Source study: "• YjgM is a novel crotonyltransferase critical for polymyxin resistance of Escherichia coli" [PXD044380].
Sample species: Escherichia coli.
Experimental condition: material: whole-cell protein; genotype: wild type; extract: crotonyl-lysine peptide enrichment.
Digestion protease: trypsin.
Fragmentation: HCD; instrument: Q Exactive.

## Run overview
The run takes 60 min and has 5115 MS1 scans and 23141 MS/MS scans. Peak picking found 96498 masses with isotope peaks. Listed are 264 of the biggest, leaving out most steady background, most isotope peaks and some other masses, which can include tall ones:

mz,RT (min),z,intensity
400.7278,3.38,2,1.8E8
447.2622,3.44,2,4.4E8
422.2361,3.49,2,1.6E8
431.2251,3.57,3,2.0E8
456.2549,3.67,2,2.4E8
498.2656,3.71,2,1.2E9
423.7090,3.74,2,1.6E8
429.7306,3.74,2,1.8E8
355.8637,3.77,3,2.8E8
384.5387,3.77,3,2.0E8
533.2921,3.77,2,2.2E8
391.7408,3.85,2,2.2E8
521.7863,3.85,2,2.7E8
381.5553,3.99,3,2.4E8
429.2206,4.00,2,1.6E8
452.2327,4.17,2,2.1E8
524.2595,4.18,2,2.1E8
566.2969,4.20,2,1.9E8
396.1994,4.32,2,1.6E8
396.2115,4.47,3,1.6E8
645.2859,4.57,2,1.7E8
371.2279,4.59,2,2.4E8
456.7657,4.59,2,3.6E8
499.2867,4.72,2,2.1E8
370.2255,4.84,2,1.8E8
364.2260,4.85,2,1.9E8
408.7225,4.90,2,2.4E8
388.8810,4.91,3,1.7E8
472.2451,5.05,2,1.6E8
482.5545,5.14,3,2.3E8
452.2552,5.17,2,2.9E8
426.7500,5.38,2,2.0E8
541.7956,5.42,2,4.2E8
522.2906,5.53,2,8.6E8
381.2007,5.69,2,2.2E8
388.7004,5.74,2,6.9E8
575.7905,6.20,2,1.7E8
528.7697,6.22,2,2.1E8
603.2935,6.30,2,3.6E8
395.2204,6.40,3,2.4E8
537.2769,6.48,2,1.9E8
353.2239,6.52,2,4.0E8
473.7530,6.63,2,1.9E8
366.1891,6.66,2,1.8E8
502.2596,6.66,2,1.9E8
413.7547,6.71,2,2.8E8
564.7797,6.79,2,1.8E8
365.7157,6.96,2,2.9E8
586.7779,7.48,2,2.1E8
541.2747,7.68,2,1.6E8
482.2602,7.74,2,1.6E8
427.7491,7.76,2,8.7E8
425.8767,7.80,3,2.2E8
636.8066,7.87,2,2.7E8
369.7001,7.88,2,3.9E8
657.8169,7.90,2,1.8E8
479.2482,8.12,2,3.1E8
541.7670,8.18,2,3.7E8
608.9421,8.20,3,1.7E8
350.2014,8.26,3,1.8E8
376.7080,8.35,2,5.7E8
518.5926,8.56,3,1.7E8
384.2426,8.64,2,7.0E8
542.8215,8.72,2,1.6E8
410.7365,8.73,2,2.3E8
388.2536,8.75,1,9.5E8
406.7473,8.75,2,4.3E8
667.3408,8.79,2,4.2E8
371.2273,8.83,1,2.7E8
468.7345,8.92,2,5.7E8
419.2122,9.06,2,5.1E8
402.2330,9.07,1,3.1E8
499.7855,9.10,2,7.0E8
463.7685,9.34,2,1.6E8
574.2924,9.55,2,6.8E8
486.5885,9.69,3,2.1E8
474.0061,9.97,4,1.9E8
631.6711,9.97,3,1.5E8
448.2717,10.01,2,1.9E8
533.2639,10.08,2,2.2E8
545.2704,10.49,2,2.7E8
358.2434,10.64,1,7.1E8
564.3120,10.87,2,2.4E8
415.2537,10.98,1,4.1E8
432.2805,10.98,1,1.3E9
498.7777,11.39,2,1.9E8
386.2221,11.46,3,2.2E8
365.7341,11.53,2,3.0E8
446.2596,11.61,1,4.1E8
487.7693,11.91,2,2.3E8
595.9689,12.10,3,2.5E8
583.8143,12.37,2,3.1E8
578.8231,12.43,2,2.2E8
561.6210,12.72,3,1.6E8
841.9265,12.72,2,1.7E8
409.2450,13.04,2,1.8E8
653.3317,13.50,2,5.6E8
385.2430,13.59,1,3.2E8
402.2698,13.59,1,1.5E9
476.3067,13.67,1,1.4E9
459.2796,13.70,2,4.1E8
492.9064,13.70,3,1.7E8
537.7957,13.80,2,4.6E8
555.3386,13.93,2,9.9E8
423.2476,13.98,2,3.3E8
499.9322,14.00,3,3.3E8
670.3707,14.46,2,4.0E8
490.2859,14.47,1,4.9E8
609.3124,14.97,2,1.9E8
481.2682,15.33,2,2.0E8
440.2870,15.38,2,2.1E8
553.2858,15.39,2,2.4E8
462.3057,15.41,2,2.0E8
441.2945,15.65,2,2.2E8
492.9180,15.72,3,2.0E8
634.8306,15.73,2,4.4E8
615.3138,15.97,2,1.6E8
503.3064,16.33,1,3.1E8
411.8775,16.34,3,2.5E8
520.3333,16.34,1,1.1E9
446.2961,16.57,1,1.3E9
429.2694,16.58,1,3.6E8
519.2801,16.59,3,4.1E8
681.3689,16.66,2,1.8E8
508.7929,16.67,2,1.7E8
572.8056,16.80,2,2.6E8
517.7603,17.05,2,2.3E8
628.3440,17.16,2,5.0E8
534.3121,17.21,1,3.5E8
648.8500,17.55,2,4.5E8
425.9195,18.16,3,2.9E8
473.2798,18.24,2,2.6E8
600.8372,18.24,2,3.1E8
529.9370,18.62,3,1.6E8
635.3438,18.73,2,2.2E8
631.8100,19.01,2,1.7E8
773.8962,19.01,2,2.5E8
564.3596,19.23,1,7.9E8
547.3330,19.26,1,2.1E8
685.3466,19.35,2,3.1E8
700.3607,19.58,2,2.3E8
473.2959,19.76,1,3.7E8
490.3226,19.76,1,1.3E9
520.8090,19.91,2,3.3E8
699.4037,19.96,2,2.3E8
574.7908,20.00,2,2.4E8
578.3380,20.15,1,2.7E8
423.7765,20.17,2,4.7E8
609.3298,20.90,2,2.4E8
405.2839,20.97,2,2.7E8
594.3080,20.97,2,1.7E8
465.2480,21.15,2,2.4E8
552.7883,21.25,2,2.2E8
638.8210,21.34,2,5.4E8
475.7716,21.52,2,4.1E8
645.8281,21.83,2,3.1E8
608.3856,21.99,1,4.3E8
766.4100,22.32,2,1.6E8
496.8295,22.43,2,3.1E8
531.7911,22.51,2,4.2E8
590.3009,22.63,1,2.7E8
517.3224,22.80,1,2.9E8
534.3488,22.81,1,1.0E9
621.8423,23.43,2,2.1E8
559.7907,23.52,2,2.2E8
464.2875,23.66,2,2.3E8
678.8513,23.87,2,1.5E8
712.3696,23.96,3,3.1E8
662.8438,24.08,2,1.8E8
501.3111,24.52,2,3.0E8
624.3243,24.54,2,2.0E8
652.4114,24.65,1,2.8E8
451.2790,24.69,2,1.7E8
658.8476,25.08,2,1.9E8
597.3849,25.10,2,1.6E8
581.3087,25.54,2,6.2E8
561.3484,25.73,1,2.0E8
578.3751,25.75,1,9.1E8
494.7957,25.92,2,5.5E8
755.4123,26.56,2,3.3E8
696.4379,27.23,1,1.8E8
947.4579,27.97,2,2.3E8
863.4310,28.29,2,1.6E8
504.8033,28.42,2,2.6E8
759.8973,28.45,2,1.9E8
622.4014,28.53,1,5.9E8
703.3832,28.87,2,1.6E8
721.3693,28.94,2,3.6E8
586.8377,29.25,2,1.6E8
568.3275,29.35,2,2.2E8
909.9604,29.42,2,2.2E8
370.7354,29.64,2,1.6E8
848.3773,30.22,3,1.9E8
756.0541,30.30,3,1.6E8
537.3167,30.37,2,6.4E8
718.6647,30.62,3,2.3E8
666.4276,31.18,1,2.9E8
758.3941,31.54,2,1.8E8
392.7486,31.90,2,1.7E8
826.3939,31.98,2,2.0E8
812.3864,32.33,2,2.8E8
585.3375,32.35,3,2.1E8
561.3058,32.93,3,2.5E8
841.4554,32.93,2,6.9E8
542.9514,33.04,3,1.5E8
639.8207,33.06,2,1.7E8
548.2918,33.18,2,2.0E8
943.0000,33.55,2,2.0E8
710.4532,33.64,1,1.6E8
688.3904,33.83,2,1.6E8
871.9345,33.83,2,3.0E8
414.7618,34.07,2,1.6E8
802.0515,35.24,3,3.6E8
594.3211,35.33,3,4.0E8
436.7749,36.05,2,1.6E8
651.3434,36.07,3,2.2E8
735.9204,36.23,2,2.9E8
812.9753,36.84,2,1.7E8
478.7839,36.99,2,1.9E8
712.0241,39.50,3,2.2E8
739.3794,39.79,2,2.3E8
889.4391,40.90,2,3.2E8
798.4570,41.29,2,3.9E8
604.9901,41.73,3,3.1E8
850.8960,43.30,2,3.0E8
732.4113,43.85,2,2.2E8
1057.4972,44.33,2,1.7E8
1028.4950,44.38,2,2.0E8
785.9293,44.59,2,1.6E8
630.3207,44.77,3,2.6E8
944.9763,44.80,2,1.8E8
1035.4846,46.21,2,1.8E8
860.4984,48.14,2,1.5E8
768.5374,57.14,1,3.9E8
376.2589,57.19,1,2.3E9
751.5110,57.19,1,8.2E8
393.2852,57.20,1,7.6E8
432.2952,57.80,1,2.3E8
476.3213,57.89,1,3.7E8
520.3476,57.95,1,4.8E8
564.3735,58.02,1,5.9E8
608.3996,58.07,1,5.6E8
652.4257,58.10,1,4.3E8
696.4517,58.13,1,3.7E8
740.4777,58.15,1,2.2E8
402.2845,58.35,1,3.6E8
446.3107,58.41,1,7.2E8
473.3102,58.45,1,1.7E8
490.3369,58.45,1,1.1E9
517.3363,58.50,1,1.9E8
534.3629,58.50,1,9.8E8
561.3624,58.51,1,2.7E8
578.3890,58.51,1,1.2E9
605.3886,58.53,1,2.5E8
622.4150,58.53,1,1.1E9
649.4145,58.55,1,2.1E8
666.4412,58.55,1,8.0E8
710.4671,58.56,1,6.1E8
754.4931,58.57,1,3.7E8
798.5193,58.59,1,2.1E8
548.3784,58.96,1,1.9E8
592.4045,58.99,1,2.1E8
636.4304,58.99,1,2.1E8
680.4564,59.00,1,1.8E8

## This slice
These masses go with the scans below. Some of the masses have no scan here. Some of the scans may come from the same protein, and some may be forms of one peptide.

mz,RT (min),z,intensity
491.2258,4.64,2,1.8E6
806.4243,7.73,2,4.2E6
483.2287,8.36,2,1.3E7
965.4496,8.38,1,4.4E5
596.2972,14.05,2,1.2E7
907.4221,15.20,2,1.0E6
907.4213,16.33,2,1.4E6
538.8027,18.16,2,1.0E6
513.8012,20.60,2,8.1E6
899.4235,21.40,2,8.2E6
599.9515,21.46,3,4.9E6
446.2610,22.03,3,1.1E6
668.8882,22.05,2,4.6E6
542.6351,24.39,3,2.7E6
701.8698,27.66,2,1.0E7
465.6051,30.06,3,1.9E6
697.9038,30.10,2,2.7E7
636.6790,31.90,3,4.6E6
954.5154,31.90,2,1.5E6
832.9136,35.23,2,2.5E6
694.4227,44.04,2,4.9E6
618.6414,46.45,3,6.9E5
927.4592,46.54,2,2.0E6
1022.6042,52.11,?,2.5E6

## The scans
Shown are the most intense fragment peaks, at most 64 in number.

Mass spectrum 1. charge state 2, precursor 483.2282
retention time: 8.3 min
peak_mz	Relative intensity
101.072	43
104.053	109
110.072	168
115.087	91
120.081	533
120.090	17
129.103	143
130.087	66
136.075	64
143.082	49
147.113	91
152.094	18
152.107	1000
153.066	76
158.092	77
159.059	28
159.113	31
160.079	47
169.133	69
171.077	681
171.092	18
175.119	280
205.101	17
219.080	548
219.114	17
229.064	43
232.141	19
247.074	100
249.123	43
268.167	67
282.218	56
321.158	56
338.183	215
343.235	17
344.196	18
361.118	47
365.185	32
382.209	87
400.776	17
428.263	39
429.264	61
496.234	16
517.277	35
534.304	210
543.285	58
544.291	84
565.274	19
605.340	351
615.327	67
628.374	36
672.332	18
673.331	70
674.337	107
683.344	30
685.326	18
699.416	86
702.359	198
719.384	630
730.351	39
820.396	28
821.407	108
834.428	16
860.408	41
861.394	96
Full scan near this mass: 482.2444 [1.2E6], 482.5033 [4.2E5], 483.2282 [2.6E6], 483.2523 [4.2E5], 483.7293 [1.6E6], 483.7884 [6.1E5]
Top candidate: DMNAK[Crotonyl]YR
Estimated confidence: almost certain
From: L-serine dehydratase 2 (sdaB, P30744) (or a close relative)
Fragment annotation: 104.053 [imm(M)] | 136.075 [imm(Y)] | 158.092 [y1-NH3] | 175.119 [y1] | 219.080 [a2] | 229.064 [b2-H2O] | 247.074 [b2] | 321.158 [y2-NH3] | 338.183 [y2] | 361.118 [b3] | 382.209 [int(NAK[Crotonyl])] | 517.277 [y3-NH3] | 534.304 [y3] | 605.340 [y4] | 702.359 [y5-NH3] | 719.384 [y5]

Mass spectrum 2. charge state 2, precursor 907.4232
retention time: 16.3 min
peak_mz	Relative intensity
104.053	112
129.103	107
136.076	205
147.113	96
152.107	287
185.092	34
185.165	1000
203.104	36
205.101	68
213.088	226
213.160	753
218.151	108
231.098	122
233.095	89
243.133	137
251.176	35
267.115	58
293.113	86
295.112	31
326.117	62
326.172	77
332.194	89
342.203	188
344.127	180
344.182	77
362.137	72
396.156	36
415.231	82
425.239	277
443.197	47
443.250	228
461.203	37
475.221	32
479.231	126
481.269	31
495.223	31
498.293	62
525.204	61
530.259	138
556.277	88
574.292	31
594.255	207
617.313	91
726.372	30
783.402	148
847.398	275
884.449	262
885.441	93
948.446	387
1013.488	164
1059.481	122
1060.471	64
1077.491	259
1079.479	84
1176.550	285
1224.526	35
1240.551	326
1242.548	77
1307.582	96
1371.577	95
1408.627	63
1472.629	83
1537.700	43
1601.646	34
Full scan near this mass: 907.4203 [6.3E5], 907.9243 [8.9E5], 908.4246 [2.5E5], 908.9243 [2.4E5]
Top candidate: VIETMYETGK[Crotonyl]DM[Oxidation]NAK
Estimated confidence: almost certain
From: L-serine dehydratase 2 (sdaB, P30744) (or a close relative)
Fragment annotation: 104.053 [imm(M)] | 129.103 [y1-H2O] | 136.076 [imm(Y)] | 147.113 [y1] | 185.165 [a2] | 203.104 [int(ET-CO)] | 205.101 [int(TM-CO)] | 213.088 [int(ET-H2O)] | 213.160 [b2] | 218.151 [y2] | 231.098 [int(ET)] | 233.095 [int(TM)] | 243.133 [int(IE)] | 267.115 [int(MY-CO)] | 293.113 [int(YE)] | 295.112 [int(MY)] | 326.172 [int(IET-H2O)] | 332.194 [y3] | 342.203 [b3] | 344.127 [int(ETM-H2O)] | 344.182 [int(IET)] | 362.137 [int(ETM)] | 396.156 [int(TMY)] | 415.231 [y4-CH4SO] | 425.239 [b4-H2O] | 443.250 [b4] | 475.221 [int(IETM)] | 479.231 [y4] | 525.204 [int(ETMY)] | 530.259 [y5-CH4SO] | 556.277 [b5-H2O] | 574.292 [b5] | 594.255 [y5] | 783.402 [y7-CH4SO] | 847.398 [y7] | 884.449 [y8-CH4SO] | 948.446 [y8] | 1013.488 [y9-CH4SO] | 1059.481 [y9-H2O] | 1060.471 [y9-NH3] | 1077.491 [y9] | 1176.550 [y10-CH4SO] | 1240.551 [y10] | 1472.629 [y12]

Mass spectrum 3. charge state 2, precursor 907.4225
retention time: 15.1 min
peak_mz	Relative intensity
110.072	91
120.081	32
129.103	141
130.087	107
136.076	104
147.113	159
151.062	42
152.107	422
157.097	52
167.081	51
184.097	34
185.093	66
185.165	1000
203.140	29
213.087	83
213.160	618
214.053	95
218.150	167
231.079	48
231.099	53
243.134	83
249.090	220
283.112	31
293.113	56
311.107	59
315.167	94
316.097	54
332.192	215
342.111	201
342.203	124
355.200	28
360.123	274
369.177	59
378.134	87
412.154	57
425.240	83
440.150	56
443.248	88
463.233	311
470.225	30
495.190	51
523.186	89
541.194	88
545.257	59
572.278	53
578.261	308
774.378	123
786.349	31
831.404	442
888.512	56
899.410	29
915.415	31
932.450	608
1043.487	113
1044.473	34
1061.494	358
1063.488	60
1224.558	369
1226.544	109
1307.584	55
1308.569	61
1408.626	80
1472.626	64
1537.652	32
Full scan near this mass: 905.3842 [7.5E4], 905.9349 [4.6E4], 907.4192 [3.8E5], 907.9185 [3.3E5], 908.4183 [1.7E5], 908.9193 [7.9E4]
Same precursor as scan 2. A modification may sit on another residue here, which would move the fragments between the two sites. The peaks in common include that scan's b2, b3, b4, y1, y2 and y3.
Top candidate: VIETM[Oxidation]YETGK[Crotonyl]DMNAK
Estimated confidence: almost certain
From: L-serine dehydratase 2 (sdaB, P30744) (or a close relative)
Fragment annotation: 129.103 [y1-H2O] | 130.087 [y1-NH3] | 136.076 [imm(Y)] | 147.113 [y1] | 185.165 [a2] | 213.087 [int(ET-H2O)] | 213.160 [b2] | 218.150 [y2] | 231.079 [int(TM[Oxidation]-H2O)] | 231.099 [int(ET)] | 243.134 [int(IE)] | 249.090 [int(TM[Oxidation])] | 283.112 [int(M[Oxidation]Y-CO)] | 293.113 [int(YE)] | 311.107 [int(M[Oxidation]Y)] | 315.167 [y3-NH3] | 332.192 [y3] | 342.203 [b3] | 355.200 [int(TGK[Crotonyl])] | 360.123 [int(ETM[Oxidation]-H2O)] | 369.177 [int(GK[Crotonyl]D)] | 378.134 [int(ETM[Oxidation])] | 412.154 [int(TM[Oxidation]Y)] | 425.240 [b4-H2O] | 440.150 [int(M[Oxidation]YE)] | 443.248 [b4] | 463.233 [y4] | 470.225 [int(TGK[Crotonyl]D)] | 541.194 [int(ETM[Oxidation]Y)] | 572.278 [b5-H2O] | 578.261 [y5] | 774.378 [y6] | 831.404 [y7] | 915.415 [y8-NH3] | 932.450 [y8] | 1043.487 [y9-H2O] | 1044.473 [y9-NH3] | 1061.494 [y9] | 1224.558 [y10]

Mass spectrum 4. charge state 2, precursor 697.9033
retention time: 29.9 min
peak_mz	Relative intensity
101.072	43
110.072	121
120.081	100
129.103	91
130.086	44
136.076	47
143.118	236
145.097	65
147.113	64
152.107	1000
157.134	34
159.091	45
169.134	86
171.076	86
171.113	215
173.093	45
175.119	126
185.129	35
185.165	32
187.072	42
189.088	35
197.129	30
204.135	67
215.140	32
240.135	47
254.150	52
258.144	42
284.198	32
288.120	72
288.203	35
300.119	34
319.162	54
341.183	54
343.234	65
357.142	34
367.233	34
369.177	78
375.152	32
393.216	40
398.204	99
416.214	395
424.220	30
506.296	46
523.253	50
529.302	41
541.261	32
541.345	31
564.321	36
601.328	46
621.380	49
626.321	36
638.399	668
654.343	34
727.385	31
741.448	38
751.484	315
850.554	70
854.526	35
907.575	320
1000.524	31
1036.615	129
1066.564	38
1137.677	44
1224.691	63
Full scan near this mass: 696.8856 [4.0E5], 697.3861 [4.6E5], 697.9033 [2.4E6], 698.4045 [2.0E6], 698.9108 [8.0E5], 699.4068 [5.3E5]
Top candidate: GISTEGVLPGK[Crotonyl]LR
Estimated confidence: almost certain
From: L-serine dehydratase 2 (sdaB, P30744)
Fragment annotation: 143.118 [a2] | 171.076 [int(ST-H2O)] | 171.113 [b2] | 175.119 [y1] | 187.072 [int(EG)] | 189.088 [int(ST)] | 240.135 [b3-H2O] | 254.150 [int(GK[Crotonyl])] | 258.144 [b3] | 288.120 [int(TEG)] | 288.203 [y2] | 341.183 [b4-H2O] | 367.233 [int(GK[Crotonyl]L)] | 375.152 [int(STEG)] | 541.345 [y4] | 626.321 [b7-H2O] | 638.399 [y5] | 751.484 [y6] | 850.554 [y7] | 907.575 [y8] | 1036.615 [y9] | 1224.691 [y11]

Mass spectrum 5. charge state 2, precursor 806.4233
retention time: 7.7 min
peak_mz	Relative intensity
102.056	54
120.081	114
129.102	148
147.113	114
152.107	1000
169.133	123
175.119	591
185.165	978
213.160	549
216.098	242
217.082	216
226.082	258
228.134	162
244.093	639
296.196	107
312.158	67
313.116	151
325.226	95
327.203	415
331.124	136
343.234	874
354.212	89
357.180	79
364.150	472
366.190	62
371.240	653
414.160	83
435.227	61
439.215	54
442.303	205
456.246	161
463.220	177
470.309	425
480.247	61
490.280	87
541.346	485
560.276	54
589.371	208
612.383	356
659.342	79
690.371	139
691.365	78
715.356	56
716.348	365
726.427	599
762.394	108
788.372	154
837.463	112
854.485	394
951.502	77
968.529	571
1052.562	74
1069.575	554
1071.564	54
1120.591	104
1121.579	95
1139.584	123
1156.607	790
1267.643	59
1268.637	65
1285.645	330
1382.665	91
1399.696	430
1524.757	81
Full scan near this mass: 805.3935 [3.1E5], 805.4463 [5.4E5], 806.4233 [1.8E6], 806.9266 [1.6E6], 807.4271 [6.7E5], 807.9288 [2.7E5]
Top candidate: VINESTNQNAAVK[Crotonyl]R
Estimated confidence: almost certain
From: Protein translocase subunit SecF (secF, P0AG95)
Fragment annotation: 102.056 [imm(E)] | 175.119 [y1] | 185.165 [a2] | 213.160 [b2] | 216.098 [int(TN)] | 217.082 [int(ES)] | 226.082 [int(NE-H2O)] | 228.134 [int(IN)] | 244.093 [int(NE)] | 296.196 [int(VK[Crotonyl])] | 313.116 [int(NES-H2O)] | 327.203 [b3] | 331.124 [int(NES)] | 354.212 [y2-NH3] | 357.180 [int(INE)] | 371.240 [y2] | 439.215 [b4-NH3] | 456.246 [b4] | 470.309 [y3] | 541.346 [y4] | 612.383 [y5] | 726.427 [y6] | 837.463 [y7-NH3] | 854.485 [y7] | 951.502 [y8-NH3] | 968.529 [y8] | 1069.575 [y9] | 1139.584 [y10-NH3] | 1156.607 [y10] | 1267.643 [y11-H2O] | 1268.637 [y11-H2O 13C] | 1285.645 [y11] | 1382.665 [y12-NH3] | 1399.696 [y12]

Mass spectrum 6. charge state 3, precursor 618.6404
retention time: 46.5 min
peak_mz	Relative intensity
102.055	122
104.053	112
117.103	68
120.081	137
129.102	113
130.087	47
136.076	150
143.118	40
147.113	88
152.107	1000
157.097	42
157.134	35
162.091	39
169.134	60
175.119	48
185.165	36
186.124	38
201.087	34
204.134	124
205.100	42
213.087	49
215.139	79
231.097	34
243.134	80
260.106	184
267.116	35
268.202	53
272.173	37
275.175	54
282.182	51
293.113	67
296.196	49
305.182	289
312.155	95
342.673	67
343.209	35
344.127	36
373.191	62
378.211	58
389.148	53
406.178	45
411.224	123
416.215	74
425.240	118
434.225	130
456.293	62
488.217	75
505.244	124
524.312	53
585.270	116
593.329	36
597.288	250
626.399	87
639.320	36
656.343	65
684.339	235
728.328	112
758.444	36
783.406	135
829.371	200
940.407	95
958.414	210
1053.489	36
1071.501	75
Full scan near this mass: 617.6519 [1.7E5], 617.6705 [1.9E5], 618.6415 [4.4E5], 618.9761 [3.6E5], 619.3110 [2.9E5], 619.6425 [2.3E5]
Top candidate: VC[Carbamidomethyl]LDK[Crotonyl]VIETMYETGK
Estimated confidence: almost certain
From: L-serine dehydratase 2 (sdaB, P30744)
Fragment annotation: 102.055 [imm(E)] | 104.053 [imm(M)] | 129.102 [y1-H2O] | 130.087 [y1-NH3] | 136.076 [imm(Y)] | 147.113 [y1] | 186.124 [y2-H2O] | 204.134 [y2] | 213.087 [int(ET-H2O)] | 215.139 [int(IE-CO)] | 231.097 [int(ET)] | 243.134 [int(IE)] | 260.106 [b2] | 268.202 [int(K[Crotonyl]V-CO)] | 293.113 [int(YE)] | 296.196 [int(K[Crotonyl]V)] | 305.182 [y3] | 312.155 [int(DK[Crotonyl])] | 342.673 [b5 2+] | 373.191 [b3] | 389.148 [int(C[Carbamidomethyl]LD)] | 411.224 [int(DK[Crotonyl]V)] | 416.215 [y4-H2O] | 425.240 [int(LDK[Crotonyl])] | 434.225 [y4] | 488.217 [b4] | 524.312 [int(LDK[Crotonyl]V)] | 585.270 [int(C[Carbamidomethyl]LDK[Crotonyl])] | 597.288 [y5] | 656.343 [a5] | 684.339 [b5] | 728.328 [y6] | 783.406 [b6] | 829.371 [y7] | 940.407 [y8-H2O] | 958.414 [y8] | 1053.489 [y9-H2O] | 1071.501 [y9]

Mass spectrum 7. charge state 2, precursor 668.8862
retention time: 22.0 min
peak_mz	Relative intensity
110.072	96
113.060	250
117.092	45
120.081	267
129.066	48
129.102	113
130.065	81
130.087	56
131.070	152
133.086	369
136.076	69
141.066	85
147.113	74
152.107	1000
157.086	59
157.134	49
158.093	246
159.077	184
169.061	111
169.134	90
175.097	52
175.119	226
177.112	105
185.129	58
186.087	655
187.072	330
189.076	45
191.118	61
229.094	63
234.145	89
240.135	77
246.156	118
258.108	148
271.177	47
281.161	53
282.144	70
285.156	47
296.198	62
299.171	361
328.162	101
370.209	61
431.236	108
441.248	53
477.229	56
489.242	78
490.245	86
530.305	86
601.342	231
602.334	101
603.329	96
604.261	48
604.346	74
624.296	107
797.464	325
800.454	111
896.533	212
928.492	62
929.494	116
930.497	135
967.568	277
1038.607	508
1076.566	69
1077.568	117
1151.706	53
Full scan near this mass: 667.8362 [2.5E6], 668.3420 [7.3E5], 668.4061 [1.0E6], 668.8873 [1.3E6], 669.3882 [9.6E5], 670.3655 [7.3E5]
Top candidate: NAIAAVK[Crotonyl]AVNAAR
Estimated confidence: almost certain
From: L-serine dehydratase 2 (sdaB, P30744)
Fragment annotation: 157.134 [int(AI-CO)] | 158.093 [a2] | 169.061 [b2-NH3] | 175.119 [y1] | 185.129 [int(AI)] | 186.087 [b2] | 246.156 [y2] | 271.177 [a3] | 281.161 [b3-H2O] | 282.144 [b3-NH3] | 285.156 [int(AVN)] | 296.198 [int(VK[Crotonyl])] | 299.171 [b3] | 370.209 [b4] | 431.236 [y4] | 441.248 [b5] | 530.305 [y5] | 601.342 [y6] | 797.464 [y7] | 896.533 [y8] | 967.568 [y9] | 1038.607 [y10]

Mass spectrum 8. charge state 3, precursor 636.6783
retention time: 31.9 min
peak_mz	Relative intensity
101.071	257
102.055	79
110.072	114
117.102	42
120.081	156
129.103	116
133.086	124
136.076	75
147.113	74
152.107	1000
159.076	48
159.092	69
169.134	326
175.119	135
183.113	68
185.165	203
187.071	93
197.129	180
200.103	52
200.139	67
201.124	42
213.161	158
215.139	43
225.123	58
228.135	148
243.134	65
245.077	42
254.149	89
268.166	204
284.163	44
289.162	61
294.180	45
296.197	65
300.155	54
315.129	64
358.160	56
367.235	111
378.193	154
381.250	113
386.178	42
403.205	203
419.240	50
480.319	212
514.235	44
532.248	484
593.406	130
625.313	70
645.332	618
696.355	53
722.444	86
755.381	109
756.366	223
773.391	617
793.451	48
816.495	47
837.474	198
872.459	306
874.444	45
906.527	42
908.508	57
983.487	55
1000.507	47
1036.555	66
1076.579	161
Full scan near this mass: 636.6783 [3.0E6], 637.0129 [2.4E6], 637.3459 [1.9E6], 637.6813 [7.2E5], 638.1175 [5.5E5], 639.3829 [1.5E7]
Top candidate: LVAK[Crotonyl]LEDAQVQLENNR
Estimated confidence: almost certain
From: Endoribonuclease YicC (yicC, P23839)
Fragment annotation: 101.071 [imm(Q)] | 102.055 [imm(E)] | 159.076 [int(DA-CO)] | 175.119 [y1] | 185.165 [a2] | 187.071 [int(DA)] | 200.103 [int(AQ)] | 200.139 [int(QV-CO)] | 213.161 [b2] | 215.139 [int(LE-CO)] | 225.123 [int(LE-H2O)] | 228.135 [int(QV)] | 243.134 [int(LE)] | 245.077 [int(ED)] | 268.166 [int(AK[Crotonyl])] | 289.162 [y2] | 315.129 [int(DAQ)] | 358.160 [int(LED)] | 367.235 [int(VAK[Crotonyl])] | 378.193 [y6-H2O 2+] | 381.250 [int(AK[Crotonyl]L)] | 386.178 [y3-NH3] | 403.205 [y3] | 419.240 [b7 2+] | 480.319 [b4] | 514.235 [y4-H2O] | 532.248 [y4] | 593.406 [b5] | 645.332 [y5] | 722.444 [b6] | 755.381 [y6-H2O] | 756.366 [y6-NH3] | 773.391 [y6] | 837.474 [b7] | 872.459 [y7] | 908.508 [b8] | 983.487 [y8-NH3]

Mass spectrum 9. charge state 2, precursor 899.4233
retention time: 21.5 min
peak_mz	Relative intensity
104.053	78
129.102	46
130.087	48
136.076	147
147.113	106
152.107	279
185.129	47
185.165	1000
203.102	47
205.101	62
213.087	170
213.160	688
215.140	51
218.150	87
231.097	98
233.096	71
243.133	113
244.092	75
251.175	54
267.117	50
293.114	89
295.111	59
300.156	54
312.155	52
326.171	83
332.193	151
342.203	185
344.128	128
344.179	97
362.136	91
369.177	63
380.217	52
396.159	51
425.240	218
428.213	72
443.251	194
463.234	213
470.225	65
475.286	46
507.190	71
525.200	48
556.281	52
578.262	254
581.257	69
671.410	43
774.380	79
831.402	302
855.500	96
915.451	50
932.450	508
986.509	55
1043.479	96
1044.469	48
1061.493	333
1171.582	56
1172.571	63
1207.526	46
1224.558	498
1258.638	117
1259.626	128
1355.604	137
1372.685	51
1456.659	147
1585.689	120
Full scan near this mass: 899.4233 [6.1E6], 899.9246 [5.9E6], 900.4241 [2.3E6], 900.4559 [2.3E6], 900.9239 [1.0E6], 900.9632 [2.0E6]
Compared with scan 3, the neutral mass is about 16.00 Da lighter. The peaks in common include scan 3's y3, y4, y5, y6, y7, y8, y9 and y10.
Top candidate: VIETMYETGK[Crotonyl]DMNAK
Estimated confidence: almost certain
From: L-serine dehydratase 2 (sdaB, P30744) (or a close relative)
Fragment annotation: 104.053 [imm(M)] | 129.102 [y1-H2O] | 130.087 [y1-NH3] | 136.076 [imm(Y)] | 147.113 [y1] | 185.165 [a2] | 203.102 [int(ET-CO)] | 205.101 [int(TM-CO)] | 213.087 [int(ET-H2O)] | 213.160 [b2] | 215.140 [int(IE-CO)] | 218.150 [y2] | 231.097 [int(ET)] | 233.096 [int(TM)] | 243.133 [int(IE)] | 267.117 [int(MY-CO)] | 293.114 [int(YE)] | 295.111 [int(MY)] | 312.155 [int(K[Crotonyl]D)] | 326.171 [int(IET-H2O)] | 332.193 [y3] | 342.203 [b3] | 344.128 [int(ETM-H2O)] | 344.179 [int(IET)] | 362.136 [int(ETM)] | 369.177 [int(GK[Crotonyl]D)] | 396.159 [int(TMY)] | 425.240 [b4-H2O] | 443.251 [b4] | 463.234 [y4] | 470.225 [int(TGK[Crotonyl]D)] | 525.200 [int(ETMY)] | 556.281 [b5-H2O] | 578.262 [y5] | 774.380 [y6] | 831.402 [y7] | 932.450 [y8] | 1043.479 [y9-H2O] | 1044.469 [y9-NH3] | 1061.493 [y9] | 1207.526 [y10-NH3] | 1224.558 [y10] | 1355.604 [y11] | 1456.659 [y12] | 1585.689 [y13]

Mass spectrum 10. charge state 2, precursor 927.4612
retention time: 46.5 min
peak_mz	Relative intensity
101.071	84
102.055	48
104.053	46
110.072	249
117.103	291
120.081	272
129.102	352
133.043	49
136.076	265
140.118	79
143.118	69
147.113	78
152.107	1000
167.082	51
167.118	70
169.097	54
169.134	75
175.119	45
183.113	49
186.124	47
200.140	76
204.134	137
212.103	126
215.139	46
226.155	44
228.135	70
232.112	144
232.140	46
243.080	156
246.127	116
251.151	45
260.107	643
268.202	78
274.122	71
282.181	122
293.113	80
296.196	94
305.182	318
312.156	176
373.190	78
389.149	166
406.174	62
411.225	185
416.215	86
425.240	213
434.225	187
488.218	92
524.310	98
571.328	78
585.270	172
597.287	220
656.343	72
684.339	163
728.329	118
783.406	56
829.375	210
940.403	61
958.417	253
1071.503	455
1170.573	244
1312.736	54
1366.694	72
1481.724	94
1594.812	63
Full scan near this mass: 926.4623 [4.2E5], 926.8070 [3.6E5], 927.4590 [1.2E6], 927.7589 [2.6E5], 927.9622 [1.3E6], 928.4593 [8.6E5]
The same neutral mass as scan 6, at another charge and at about the same time. The peaks in common include scan 6's y2, y3, y4, y5, y6, y7, y8 and y9.
Top candidate: VC[Carbamidomethyl]LDK[Crotonyl]VIETMYETGK
Estimated confidence: highly likely
From: L-serine dehydratase 2 (sdaB, P30744)
Fragment annotation: 102.055 [imm(E)] | 104.053 [imm(M)] | 129.102 [y1-H2O] | 133.043 [imm(C(cam))] | 136.076 [imm(Y)] | 147.113 [y1] | 186.124 [y2-H2O] | 204.134 [y2] | 232.112 [a2] | 246.127 [int(C[Carbamidomethyl]L-CO)] | 260.107 [b2] | 268.202 [int(K[Crotonyl]V-CO)] | 274.122 [int(C[Carbamidomethyl]L)] | 293.113 [int(YE)] | 296.196 [int(K[Crotonyl]V)] | 305.182 [y3] | 312.156 [int(DK[Crotonyl])] | 373.190 [b3] | 389.149 [int(C[Carbamidomethyl]LD)] | 411.225 [int(DK[Crotonyl]V)] | 416.215 [y4-H2O] | 425.240 [int(LDK[Crotonyl])] | 434.225 [y4] | 488.218 [b4] | 524.310 [int(LDK[Crotonyl]V)] | 585.270 [int(C[Carbamidomethyl]LDK[Crotonyl])] | 597.287 [y5] | 656.343 [a5] | 684.339 [b5] | 728.329 [y6] | 783.406 [b6] | 829.375 [y7] | 940.403 [y8-H2O] | 958.417 [y8] | 1071.503 [y9] | 1170.573 [y10] | 1366.694 [y11] | 1481.724 [y12] | 1594.812 [y13]

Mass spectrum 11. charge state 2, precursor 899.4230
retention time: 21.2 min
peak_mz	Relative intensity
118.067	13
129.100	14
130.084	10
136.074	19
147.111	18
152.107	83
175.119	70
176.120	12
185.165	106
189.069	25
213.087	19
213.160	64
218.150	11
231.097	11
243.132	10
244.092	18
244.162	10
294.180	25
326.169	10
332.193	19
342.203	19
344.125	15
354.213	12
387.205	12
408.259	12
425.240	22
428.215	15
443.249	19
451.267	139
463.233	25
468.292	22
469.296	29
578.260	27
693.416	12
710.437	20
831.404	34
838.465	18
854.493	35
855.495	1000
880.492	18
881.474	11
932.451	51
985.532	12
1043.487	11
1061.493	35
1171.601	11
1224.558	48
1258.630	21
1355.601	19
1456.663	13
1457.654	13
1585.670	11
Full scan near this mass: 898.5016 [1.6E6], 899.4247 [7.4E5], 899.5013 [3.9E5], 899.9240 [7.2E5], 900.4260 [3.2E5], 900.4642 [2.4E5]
Same precursor as scan 9 and at about the same time. Recurring here: scan 9's y3, y4, y5, y7, y8, y9, y10 and y11.
Top candidate: VIETMYETGK[Crotonyl]DMNAK
Estimated confidence: almost certain
From: L-serine dehydratase 2 (sdaB, P30744) (or a close relative)
Fragment annotation: 129.100 [y1-H2O] | 130.084 [y1-NH3] | 136.074 [imm(Y)] | 147.111 [y1] | 185.165 [a2] | 213.160 [b2] | 218.150 [y2] | 332.193 [y3] | 342.203 [b3] | 425.240 [b4-H2O] | 443.249 [b4] | 463.233 [y4] | 578.260 [y5] | 831.404 [y7] | 932.451 [y8] | 1043.487 [y9-H2O] | 1061.493 [y9] | 1224.558 [y10] | 1355.601 [y11]

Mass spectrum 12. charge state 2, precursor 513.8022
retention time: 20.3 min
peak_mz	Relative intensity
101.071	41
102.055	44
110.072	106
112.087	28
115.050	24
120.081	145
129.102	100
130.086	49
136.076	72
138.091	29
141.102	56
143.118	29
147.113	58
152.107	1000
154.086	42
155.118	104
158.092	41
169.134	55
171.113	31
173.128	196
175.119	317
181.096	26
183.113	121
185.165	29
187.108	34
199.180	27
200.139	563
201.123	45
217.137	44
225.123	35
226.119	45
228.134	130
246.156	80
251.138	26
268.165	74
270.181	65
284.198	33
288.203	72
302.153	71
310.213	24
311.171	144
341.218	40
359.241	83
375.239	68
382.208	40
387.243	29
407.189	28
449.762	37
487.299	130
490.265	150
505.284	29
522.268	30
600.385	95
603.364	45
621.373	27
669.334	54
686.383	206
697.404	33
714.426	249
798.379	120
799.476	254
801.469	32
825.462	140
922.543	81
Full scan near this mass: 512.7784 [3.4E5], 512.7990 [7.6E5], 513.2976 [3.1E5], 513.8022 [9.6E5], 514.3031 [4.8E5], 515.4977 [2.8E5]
Top candidate: NLLK[Crotonyl]DVTR
Estimated confidence: almost certain
From: L-serine dehydratase 2 (sdaB, P30744)
Fragment annotation: 112.087 [imm(R-NH3)] | 158.092 [y1-NH3] | 175.119 [y1] | 200.139 [a2] | 228.134 [b2] | 341.218 [b3] | 375.239 [y3] | 490.265 [y4] | 505.284 [prec-NH3 2+] | 686.383 [y5] | 799.476 [y6]

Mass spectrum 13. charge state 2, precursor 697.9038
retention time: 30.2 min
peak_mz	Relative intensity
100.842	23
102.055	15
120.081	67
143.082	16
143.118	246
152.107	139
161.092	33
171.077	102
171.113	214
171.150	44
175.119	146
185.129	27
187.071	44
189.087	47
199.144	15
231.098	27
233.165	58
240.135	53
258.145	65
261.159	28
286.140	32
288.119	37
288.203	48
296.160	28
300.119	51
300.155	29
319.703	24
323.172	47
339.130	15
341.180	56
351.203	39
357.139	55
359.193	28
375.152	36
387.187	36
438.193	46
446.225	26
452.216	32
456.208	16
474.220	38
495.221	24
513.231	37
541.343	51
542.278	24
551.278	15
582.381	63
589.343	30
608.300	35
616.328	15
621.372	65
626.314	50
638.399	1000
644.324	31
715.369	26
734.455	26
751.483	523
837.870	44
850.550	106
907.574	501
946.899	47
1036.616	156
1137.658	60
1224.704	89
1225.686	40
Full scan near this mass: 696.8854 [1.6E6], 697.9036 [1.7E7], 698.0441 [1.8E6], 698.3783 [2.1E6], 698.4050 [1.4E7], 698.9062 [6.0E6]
Same precursor as scan 4 and at about the same time. Shared peaks include scan 4's y2, y4, y5, y6, y7, y8, y9 and y11.
Top candidate: GISTEGVLPGK[Crotonyl]LR
Estimated confidence: almost certain
From: L-serine dehydratase 2 (sdaB, P30744)
Fragment annotation: 102.055 [imm(E)] | 143.118 [a2] | 161.092 [int(ST-CO)] | 171.077 [int(ST-H2O)] | 171.113 [b2] | 175.119 [y1] | 187.071 [int(EG)] | 189.087 [int(ST)] | 231.098 [int(TE)] | 240.135 [b3-H2O] | 258.145 [b3] | 286.140 [int(EGV)] | 288.119 [int(TEG)] | 288.203 [y2] | 341.180 [b4-H2O] | 351.203 [int(PGK[Crotonyl])] | 359.193 [b4] | 375.152 [int(STEG)] | 387.187 [int(TEGV)] | 541.343 [y4] | 616.328 [a7] | 621.372 [y5-NH3] | 626.314 [b7-H2O] | 638.399 [y5] | 644.324 [b7] | 734.455 [y6-NH3] | 751.483 [y6] | 850.550 [y7] | 907.574 [y8] | 1036.616 [y9] | 1137.658 [y10] | 1224.704 [y11]

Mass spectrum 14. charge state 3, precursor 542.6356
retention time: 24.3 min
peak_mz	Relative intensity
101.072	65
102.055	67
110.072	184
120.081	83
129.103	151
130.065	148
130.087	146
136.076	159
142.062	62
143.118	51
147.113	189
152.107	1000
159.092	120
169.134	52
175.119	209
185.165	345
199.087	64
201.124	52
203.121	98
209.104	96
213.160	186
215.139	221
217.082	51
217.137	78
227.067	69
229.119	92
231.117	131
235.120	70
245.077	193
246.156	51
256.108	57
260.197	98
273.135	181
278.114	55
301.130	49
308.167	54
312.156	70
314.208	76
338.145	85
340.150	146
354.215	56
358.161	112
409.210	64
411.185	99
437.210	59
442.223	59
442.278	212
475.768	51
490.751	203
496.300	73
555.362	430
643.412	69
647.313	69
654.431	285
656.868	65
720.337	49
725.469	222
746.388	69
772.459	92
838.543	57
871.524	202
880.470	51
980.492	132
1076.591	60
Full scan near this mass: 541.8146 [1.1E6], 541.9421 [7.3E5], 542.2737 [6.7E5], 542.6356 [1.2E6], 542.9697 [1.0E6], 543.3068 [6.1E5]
Top candidate: LEAHVK[Crotonyl]ETYNILK
Estimated confidence: highly likely
From: Endoribonuclease YicC (yicC, P23839)
Fragment annotation: 102.055 [imm(E)] | 110.072 [imm(H)] | 129.103 [y1-H2O] | 130.087 [y1-NH3] | 136.076 [imm(Y)] | 147.113 [y1] | 215.139 [a2] | 260.197 [y2] | 656.868 [y10 2+] | 880.470 [y7] | 1076.591 [y8]

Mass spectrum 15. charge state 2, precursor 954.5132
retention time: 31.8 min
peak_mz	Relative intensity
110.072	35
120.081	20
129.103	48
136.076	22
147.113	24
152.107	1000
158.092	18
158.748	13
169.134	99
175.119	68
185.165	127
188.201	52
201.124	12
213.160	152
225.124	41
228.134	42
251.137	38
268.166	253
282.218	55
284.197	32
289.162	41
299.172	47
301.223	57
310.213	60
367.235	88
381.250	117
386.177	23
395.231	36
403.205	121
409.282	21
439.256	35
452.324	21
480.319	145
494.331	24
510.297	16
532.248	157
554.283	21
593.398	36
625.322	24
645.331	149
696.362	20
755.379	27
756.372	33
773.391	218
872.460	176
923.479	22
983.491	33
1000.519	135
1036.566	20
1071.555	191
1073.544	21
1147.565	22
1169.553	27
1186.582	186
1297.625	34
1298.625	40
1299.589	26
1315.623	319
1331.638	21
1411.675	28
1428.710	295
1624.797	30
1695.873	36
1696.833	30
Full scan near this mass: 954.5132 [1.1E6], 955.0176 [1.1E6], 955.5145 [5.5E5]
The same neutral mass as scan 8, in a different charge state and at about the same time. Recurring here: that scan's b5, y1, y2, y3, y4, y5, y6 and y7.
Top candidate: LVAK[Crotonyl]LEDAQVQLENNR
Estimated confidence: almost certain
From: Endoribonuclease YicC (yicC, P23839)
Fragment annotation: 158.092 [y1-NH3] | 175.119 [y1] | 185.165 [a2] | 213.160 [b2] | 228.134 [int(QV)] | 268.166 [int(AK[Crotonyl])] | 282.218 [int(K[Crotonyl]L-CO)] | 284.197 [b3] | 289.162 [y2] | 299.172 [int(AQV)] | 310.213 [int(K[Crotonyl]L)] | 367.235 [int(VAK[Crotonyl])] | 381.250 [int(AK[Crotonyl]L)] | 386.177 [y3-NH3] | 403.205 [y3] | 439.256 [int(K[Crotonyl]LE)] | 452.324 [a4] | 480.319 [b4] | 532.248 [y4] | 554.283 [int(K[Crotonyl]LED)] | 593.398 [b5] | 645.331 [y5] | 755.379 [y6-H2O] | 756.372 [y6-NH3] | 773.391 [y6] | 872.460 [y7] | 983.491 [y8-NH3] | 1000.519 [y8] | 1036.566 [b9] | 1071.555 [y9] | 1169.553 [y10-NH3] | 1186.582 [y10] | 1297.625 [y11-H2O] | 1298.625 [y11-H2O 13C] | 1315.623 [y11] | 1411.675 [y12-NH3] | 1428.710 [y12] | 1695.873 [y14]

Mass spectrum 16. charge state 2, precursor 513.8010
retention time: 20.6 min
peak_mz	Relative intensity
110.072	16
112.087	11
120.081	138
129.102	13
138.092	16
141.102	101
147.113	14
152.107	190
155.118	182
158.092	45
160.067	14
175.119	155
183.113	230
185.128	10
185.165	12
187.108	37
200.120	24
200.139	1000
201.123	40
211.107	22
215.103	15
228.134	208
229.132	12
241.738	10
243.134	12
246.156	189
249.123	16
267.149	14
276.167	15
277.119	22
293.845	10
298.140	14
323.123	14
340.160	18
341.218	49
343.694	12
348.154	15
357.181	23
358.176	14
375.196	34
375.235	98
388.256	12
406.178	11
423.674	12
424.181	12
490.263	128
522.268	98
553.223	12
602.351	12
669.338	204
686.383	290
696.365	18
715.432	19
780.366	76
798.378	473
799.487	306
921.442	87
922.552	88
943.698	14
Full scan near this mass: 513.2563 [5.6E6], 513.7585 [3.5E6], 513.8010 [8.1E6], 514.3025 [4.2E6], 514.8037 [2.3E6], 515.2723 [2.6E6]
Same precursor as scan 12 and at about the same time. Recurring here: that scan's b2, b3, y1, y3, y4 and y5.
Top candidate: NLLK[Crotonyl]DVTR
Estimated confidence: almost certain
From: L-serine dehydratase 2 (sdaB, P30744)
Fragment annotation: 112.087 [imm(R-NH3)] | 158.092 [y1-NH3] | 175.119 [y1] | 183.113 [int(VT-H2O)] | 187.108 [int(DV-CO)] | 200.139 [a2] | 201.123 [int(VT)] | 211.107 [b2-NH3] | 215.103 [int(DV)] | 228.134 [b2] | 276.167 [y2] | 341.218 [b3] | 343.694 [y5 2+] | 375.235 [y3] | 490.263 [y4] | 686.383 [y5]
Likely also present: NIEFFEAR [z=2] - 246.156 [y2] | 375.196 [y3] | 522.268 [y4] | 669.338 [y5] | 798.378 [y6]

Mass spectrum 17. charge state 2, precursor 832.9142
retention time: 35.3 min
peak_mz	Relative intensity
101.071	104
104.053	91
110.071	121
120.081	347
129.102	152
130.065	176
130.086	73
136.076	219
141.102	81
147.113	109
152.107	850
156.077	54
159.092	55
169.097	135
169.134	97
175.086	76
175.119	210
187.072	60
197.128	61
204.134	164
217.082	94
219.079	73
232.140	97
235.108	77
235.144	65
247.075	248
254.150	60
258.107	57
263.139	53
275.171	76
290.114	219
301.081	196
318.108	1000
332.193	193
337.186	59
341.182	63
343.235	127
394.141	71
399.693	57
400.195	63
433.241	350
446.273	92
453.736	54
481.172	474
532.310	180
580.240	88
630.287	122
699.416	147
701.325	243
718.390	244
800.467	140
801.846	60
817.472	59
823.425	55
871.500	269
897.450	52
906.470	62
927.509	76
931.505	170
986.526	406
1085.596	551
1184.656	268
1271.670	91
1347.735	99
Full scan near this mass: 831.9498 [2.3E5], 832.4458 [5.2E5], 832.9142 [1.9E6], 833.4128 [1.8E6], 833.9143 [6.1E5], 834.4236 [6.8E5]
Top candidate: MDFSGK[Crotonyl]NVWVTGAGK
Estimated confidence: highly likely
From: 2,3-dihydro-2,3-dihydroxybenzoate dehydrogenase (entA, P15047)
Fragment annotation: 104.053 [imm(M)] | 120.081 [imm(F)] | 129.102 [y1-H2O] | 130.086 [y1-NH3] | 147.113 [y1] | 159.092 [imm(W)] | 204.134 [y2] | 219.079 [a2] | 247.075 [b2] | 275.171 [y3] | 332.193 [y4] | 341.182 [int(SGK[Crotonyl])] | 394.141 [b3] | 400.195 [int(NVW)] | 433.241 [y5] | 481.172 [b4] | 532.310 [y6] | 718.390 [y7] | 931.505 [y9] | 1271.670 [y12]

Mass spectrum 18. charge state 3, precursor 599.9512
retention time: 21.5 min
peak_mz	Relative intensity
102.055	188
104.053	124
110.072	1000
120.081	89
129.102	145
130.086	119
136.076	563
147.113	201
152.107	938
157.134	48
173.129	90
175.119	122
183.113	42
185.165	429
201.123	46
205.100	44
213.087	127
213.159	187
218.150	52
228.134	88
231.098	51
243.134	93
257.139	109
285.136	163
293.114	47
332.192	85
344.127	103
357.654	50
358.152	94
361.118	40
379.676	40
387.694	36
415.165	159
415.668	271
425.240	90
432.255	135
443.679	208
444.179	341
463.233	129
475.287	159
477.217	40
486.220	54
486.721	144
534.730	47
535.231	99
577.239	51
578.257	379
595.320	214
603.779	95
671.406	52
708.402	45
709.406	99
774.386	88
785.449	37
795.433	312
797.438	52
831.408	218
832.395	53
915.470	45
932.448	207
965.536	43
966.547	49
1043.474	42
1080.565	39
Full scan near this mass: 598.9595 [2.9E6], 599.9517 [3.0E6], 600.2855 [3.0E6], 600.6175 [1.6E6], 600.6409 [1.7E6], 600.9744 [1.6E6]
The same neutral mass as scan 9, at another charge and at about the same time. The peaks in common include that scan's y1, y2, y3, y4, y5, y6, y7 and y8.
Top candidate: VIETMYETGK[Crotonyl]DMNAK
Estimated confidence: almost certain
From: L-serine dehydratase 2 (sdaB, P30744) (or a close relative)
Fragment annotation: 102.055 [imm(E)] | 104.053 [imm(M)] | 129.102 [y1-H2O] | 130.086 [y1-NH3] | 136.076 [imm(Y)] | 147.113 [y1] | 185.165 [a2] | 201.123 [y2-NH3] | 213.159 [b2] | 218.150 [y2] | 332.192 [y3] | 361.118 [int(DMN)] | 387.694 [y6 2+] | 425.240 [b4-H2O] | 463.233 [y4] | 486.220 [y12 3+] | 578.257 [y5] | 603.779 [y10-H2O 2+] | 774.386 [y6] | 831.408 [y7] | 932.448 [y8] | 1043.474 [y9-H2O]
Likely also present: HFYEHDGISLYSIGR [z=3] - 175.119 [y1] | 285.136 [b2] | 432.255 [y4] | 577.239 [b4] | 595.320 [y5] | 708.402 [y6] | 795.433 [y7] | 965.536 [y9] | 1080.565 [y10]

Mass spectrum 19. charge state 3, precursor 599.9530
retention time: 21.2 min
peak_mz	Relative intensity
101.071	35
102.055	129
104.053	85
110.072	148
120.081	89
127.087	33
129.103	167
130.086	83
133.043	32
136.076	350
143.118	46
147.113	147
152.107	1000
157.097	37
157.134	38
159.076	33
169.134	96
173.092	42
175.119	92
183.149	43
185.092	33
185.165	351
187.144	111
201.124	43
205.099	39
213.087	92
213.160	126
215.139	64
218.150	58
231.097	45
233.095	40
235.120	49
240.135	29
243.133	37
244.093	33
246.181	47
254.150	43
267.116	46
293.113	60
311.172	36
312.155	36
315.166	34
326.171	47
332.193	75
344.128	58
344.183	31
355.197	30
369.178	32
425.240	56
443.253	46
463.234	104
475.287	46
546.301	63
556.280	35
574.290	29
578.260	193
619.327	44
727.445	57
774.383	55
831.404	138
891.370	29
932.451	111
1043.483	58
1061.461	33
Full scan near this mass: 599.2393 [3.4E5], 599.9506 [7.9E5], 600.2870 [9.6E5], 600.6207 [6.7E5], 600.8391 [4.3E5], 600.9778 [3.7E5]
The same neutral mass as scan 9, in a different charge state and at about the same time. Shared peaks include that scan's y1, y2, y3, y4, y5, y6, y7 and y8.
Top candidate: VIETMYETGK[Crotonyl]DMNAK
Estimated confidence: almost certain
From: L-serine dehydratase 2 (sdaB, P30744) (or a close relative)
Fragment annotation: 102.055 [imm(E)] | 104.053 [imm(M)] | 129.103 [y1-H2O] | 130.086 [y1-NH3] | 136.076 [imm(Y)] | 147.113 [y1] | 185.165 [a2] | 201.124 [y2-NH3] | 213.160 [b2] | 218.150 [y2] | 315.166 [y3-NH3] | 326.171 [int(IET-H2O)] | 332.193 [y3] | 344.183 [int(IET)] | 355.197 [int(TGK[Crotonyl])] | 369.178 [int(GK[Crotonyl]D)] | 425.240 [b4-H2O] | 443.253 [b4] | 463.234 [y4] | 556.280 [b5-H2O] | 574.290 [b5] | 578.260 [y5] | 774.383 [y6] | 831.404 [y7] | 932.451 [y8] | 1043.483 [y9-H2O]

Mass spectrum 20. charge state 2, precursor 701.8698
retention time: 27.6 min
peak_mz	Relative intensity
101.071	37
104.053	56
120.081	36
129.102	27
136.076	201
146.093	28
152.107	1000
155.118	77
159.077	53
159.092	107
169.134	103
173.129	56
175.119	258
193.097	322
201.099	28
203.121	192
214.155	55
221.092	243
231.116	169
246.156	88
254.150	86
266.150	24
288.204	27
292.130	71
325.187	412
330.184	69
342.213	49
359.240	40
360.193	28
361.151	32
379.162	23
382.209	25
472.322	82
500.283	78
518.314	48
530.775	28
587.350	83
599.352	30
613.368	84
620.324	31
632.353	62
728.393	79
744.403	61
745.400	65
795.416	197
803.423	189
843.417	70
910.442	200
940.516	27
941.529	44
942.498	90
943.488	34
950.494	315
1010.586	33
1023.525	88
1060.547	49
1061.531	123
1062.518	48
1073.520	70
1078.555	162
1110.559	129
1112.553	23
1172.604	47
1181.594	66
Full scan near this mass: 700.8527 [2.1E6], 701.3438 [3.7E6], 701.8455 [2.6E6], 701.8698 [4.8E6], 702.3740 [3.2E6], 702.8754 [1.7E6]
Top candidate: AGK[Crotonyl]QFTDDLIAR
Estimated confidence: almost certain
From: L-serine dehydratase 2 (sdaB, P30744)
Fragment annotation: 101.071 [a2] | 120.081 [imm(F)] | 175.119 [y1] | 246.156 [y2] | 325.187 [b3] | 342.213 [y3-NH3] | 359.240 [y3] | 382.209 [int(GK[Crotonyl]Q)] | 472.322 [y4] | 530.775 [y9-H2O 2+] | 587.350 [y5] | 803.423 [y7] | 950.494 [y8] | 1060.547 [y9-H2O] | 1061.531 [y9-NH3] | 1078.555 [y9]

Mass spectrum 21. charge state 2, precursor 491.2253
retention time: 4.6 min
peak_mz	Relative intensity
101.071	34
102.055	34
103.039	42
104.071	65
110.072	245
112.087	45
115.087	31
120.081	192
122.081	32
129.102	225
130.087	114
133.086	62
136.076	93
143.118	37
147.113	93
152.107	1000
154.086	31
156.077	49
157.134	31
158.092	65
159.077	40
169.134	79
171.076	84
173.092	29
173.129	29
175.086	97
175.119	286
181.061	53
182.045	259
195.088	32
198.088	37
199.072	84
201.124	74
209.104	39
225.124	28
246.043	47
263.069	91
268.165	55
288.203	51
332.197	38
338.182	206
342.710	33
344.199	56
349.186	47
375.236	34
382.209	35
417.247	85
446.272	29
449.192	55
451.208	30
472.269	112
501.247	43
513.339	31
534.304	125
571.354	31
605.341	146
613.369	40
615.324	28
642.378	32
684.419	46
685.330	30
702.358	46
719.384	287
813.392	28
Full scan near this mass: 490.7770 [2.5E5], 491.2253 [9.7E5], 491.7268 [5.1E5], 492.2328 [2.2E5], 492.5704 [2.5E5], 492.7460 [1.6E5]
Compared with scan 1, the neutral mass is about 15.99 Da heavier. Recurring here: that scan's y1, y2, y3, y4 and y5. Moved by the same mass: scan 1's b2 to 263.069.
Top candidate: DM[Oxidation]NAK[Crotonyl]YR
Estimated confidence: almost certain
From: L-serine dehydratase 2 (sdaB, P30744) (or a close relative)
Fragment annotation: 112.087 [imm(R-NH3)] | 136.076 [imm(Y)] | 158.092 [y1-NH3] | 175.119 [y1] | 199.072 [b2-CH4SO] | 263.069 [b2] | 338.182 [y2] | 382.209 [int(NAK[Crotonyl])] | 534.304 [y3] | 605.341 [y4] | 702.358 [y5-NH3] | 719.384 [y5]

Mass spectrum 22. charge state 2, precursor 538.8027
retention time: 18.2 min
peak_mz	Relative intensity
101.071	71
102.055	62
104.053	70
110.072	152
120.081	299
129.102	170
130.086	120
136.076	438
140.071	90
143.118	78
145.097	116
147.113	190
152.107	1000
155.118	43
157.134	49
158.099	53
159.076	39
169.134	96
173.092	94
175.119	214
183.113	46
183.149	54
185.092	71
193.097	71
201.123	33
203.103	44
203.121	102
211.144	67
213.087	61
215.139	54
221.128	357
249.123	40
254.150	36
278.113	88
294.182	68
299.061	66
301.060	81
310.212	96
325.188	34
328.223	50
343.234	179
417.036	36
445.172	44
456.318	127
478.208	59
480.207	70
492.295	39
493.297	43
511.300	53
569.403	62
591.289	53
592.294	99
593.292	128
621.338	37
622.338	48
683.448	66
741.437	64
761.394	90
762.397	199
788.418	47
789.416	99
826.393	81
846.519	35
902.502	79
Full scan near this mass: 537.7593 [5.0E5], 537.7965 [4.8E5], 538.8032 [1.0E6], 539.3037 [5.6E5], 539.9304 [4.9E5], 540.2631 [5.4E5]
Top candidate: ETYNILK[Crotonyl]K
Estimated confidence: almost certain
From: Endoribonuclease YicC (yicC, P23839)
Fragment annotation: 102.055 [a1] | 129.102 [y1-H2O] | 130.086 [y1-NH3] | 136.076 [imm(Y)] | 147.113 [y1] | 203.103 [a2] | 213.087 [b2-H2O] | 343.234 [y2] | 456.318 [y3] | 569.403 [y4] | 683.448 [y5]

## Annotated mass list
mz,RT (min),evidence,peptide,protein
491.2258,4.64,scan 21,DM[Oxidation]NAK[Crotonyl]YR,sdaB (or a close relative)
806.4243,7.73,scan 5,VINESTNQNAAVK[Crotonyl]R,secF
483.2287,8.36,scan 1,DMNAK[Crotonyl]YR,sdaB (or a close relative)
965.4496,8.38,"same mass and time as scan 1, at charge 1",DMNAK[Crotonyl]YR,sdaB (or a close relative)
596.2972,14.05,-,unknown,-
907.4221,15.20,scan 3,VIETM[Oxidation]YETGK[Crotonyl]DMNAK,sdaB (or a close relative)
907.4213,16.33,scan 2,VIETMYETGK[Crotonyl]DM[Oxidation]NAK,sdaB (or a close relative)
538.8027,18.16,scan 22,ETYNILK[Crotonyl]K,yicC
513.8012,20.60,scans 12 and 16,NLLK[Crotonyl]DVTR,sdaB
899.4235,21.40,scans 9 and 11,VIETMYETGK[Crotonyl]DMNAK,sdaB (or a close relative)
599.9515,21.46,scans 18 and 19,VIETMYETGK[Crotonyl]DMNAK,sdaB (or a close relative)
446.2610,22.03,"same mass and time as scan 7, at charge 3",NAIAAVK[Crotonyl]AVNAAR,sdaB
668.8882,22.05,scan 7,NAIAAVK[Crotonyl]AVNAAR,sdaB
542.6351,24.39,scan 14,LEAHVK[Crotonyl]ETYNILK,yicC
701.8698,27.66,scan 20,AGK[Crotonyl]QFTDDLIAR,sdaB
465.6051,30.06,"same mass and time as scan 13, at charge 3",GISTEGVLPGK[Crotonyl]LR,sdaB
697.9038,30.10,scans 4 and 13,GISTEGVLPGK[Crotonyl]LR,sdaB
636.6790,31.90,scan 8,LVAK[Crotonyl]LEDAQVQLENNR,yicC
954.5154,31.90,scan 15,LVAK[Crotonyl]LEDAQVQLENNR,yicC
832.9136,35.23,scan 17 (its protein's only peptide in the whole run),MDFSGK[Crotonyl]NVWVTGAGK,entA (rests on one peptide)
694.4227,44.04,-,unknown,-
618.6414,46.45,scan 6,VC[Carbamidomethyl]LDK[Crotonyl]VIETMYETGK,sdaB
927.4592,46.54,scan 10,VC[Carbamidomethyl]LDK[Crotonyl]VIETMYETGK,sdaB
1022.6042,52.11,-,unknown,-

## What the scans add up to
- Scans 1, 2, 3, 4, 6, 7, 9, 10, 11, 12, 13, 16, 18, 19, 20 and 21: 7 peptides of L-serine dehydratase 2 (sdaB, P30744). These scans cover residues 25-44, 223-235, 396-408 and 419-440 of its 455 residues. 2 of the peptides could also come from a close relative.
- Scans 8, 14, 15 and 22: 3 peptides of Endoribonuclease YicC (yicC, P23839). These scans cover residues 185-200 and 221-234 of its 287 residues.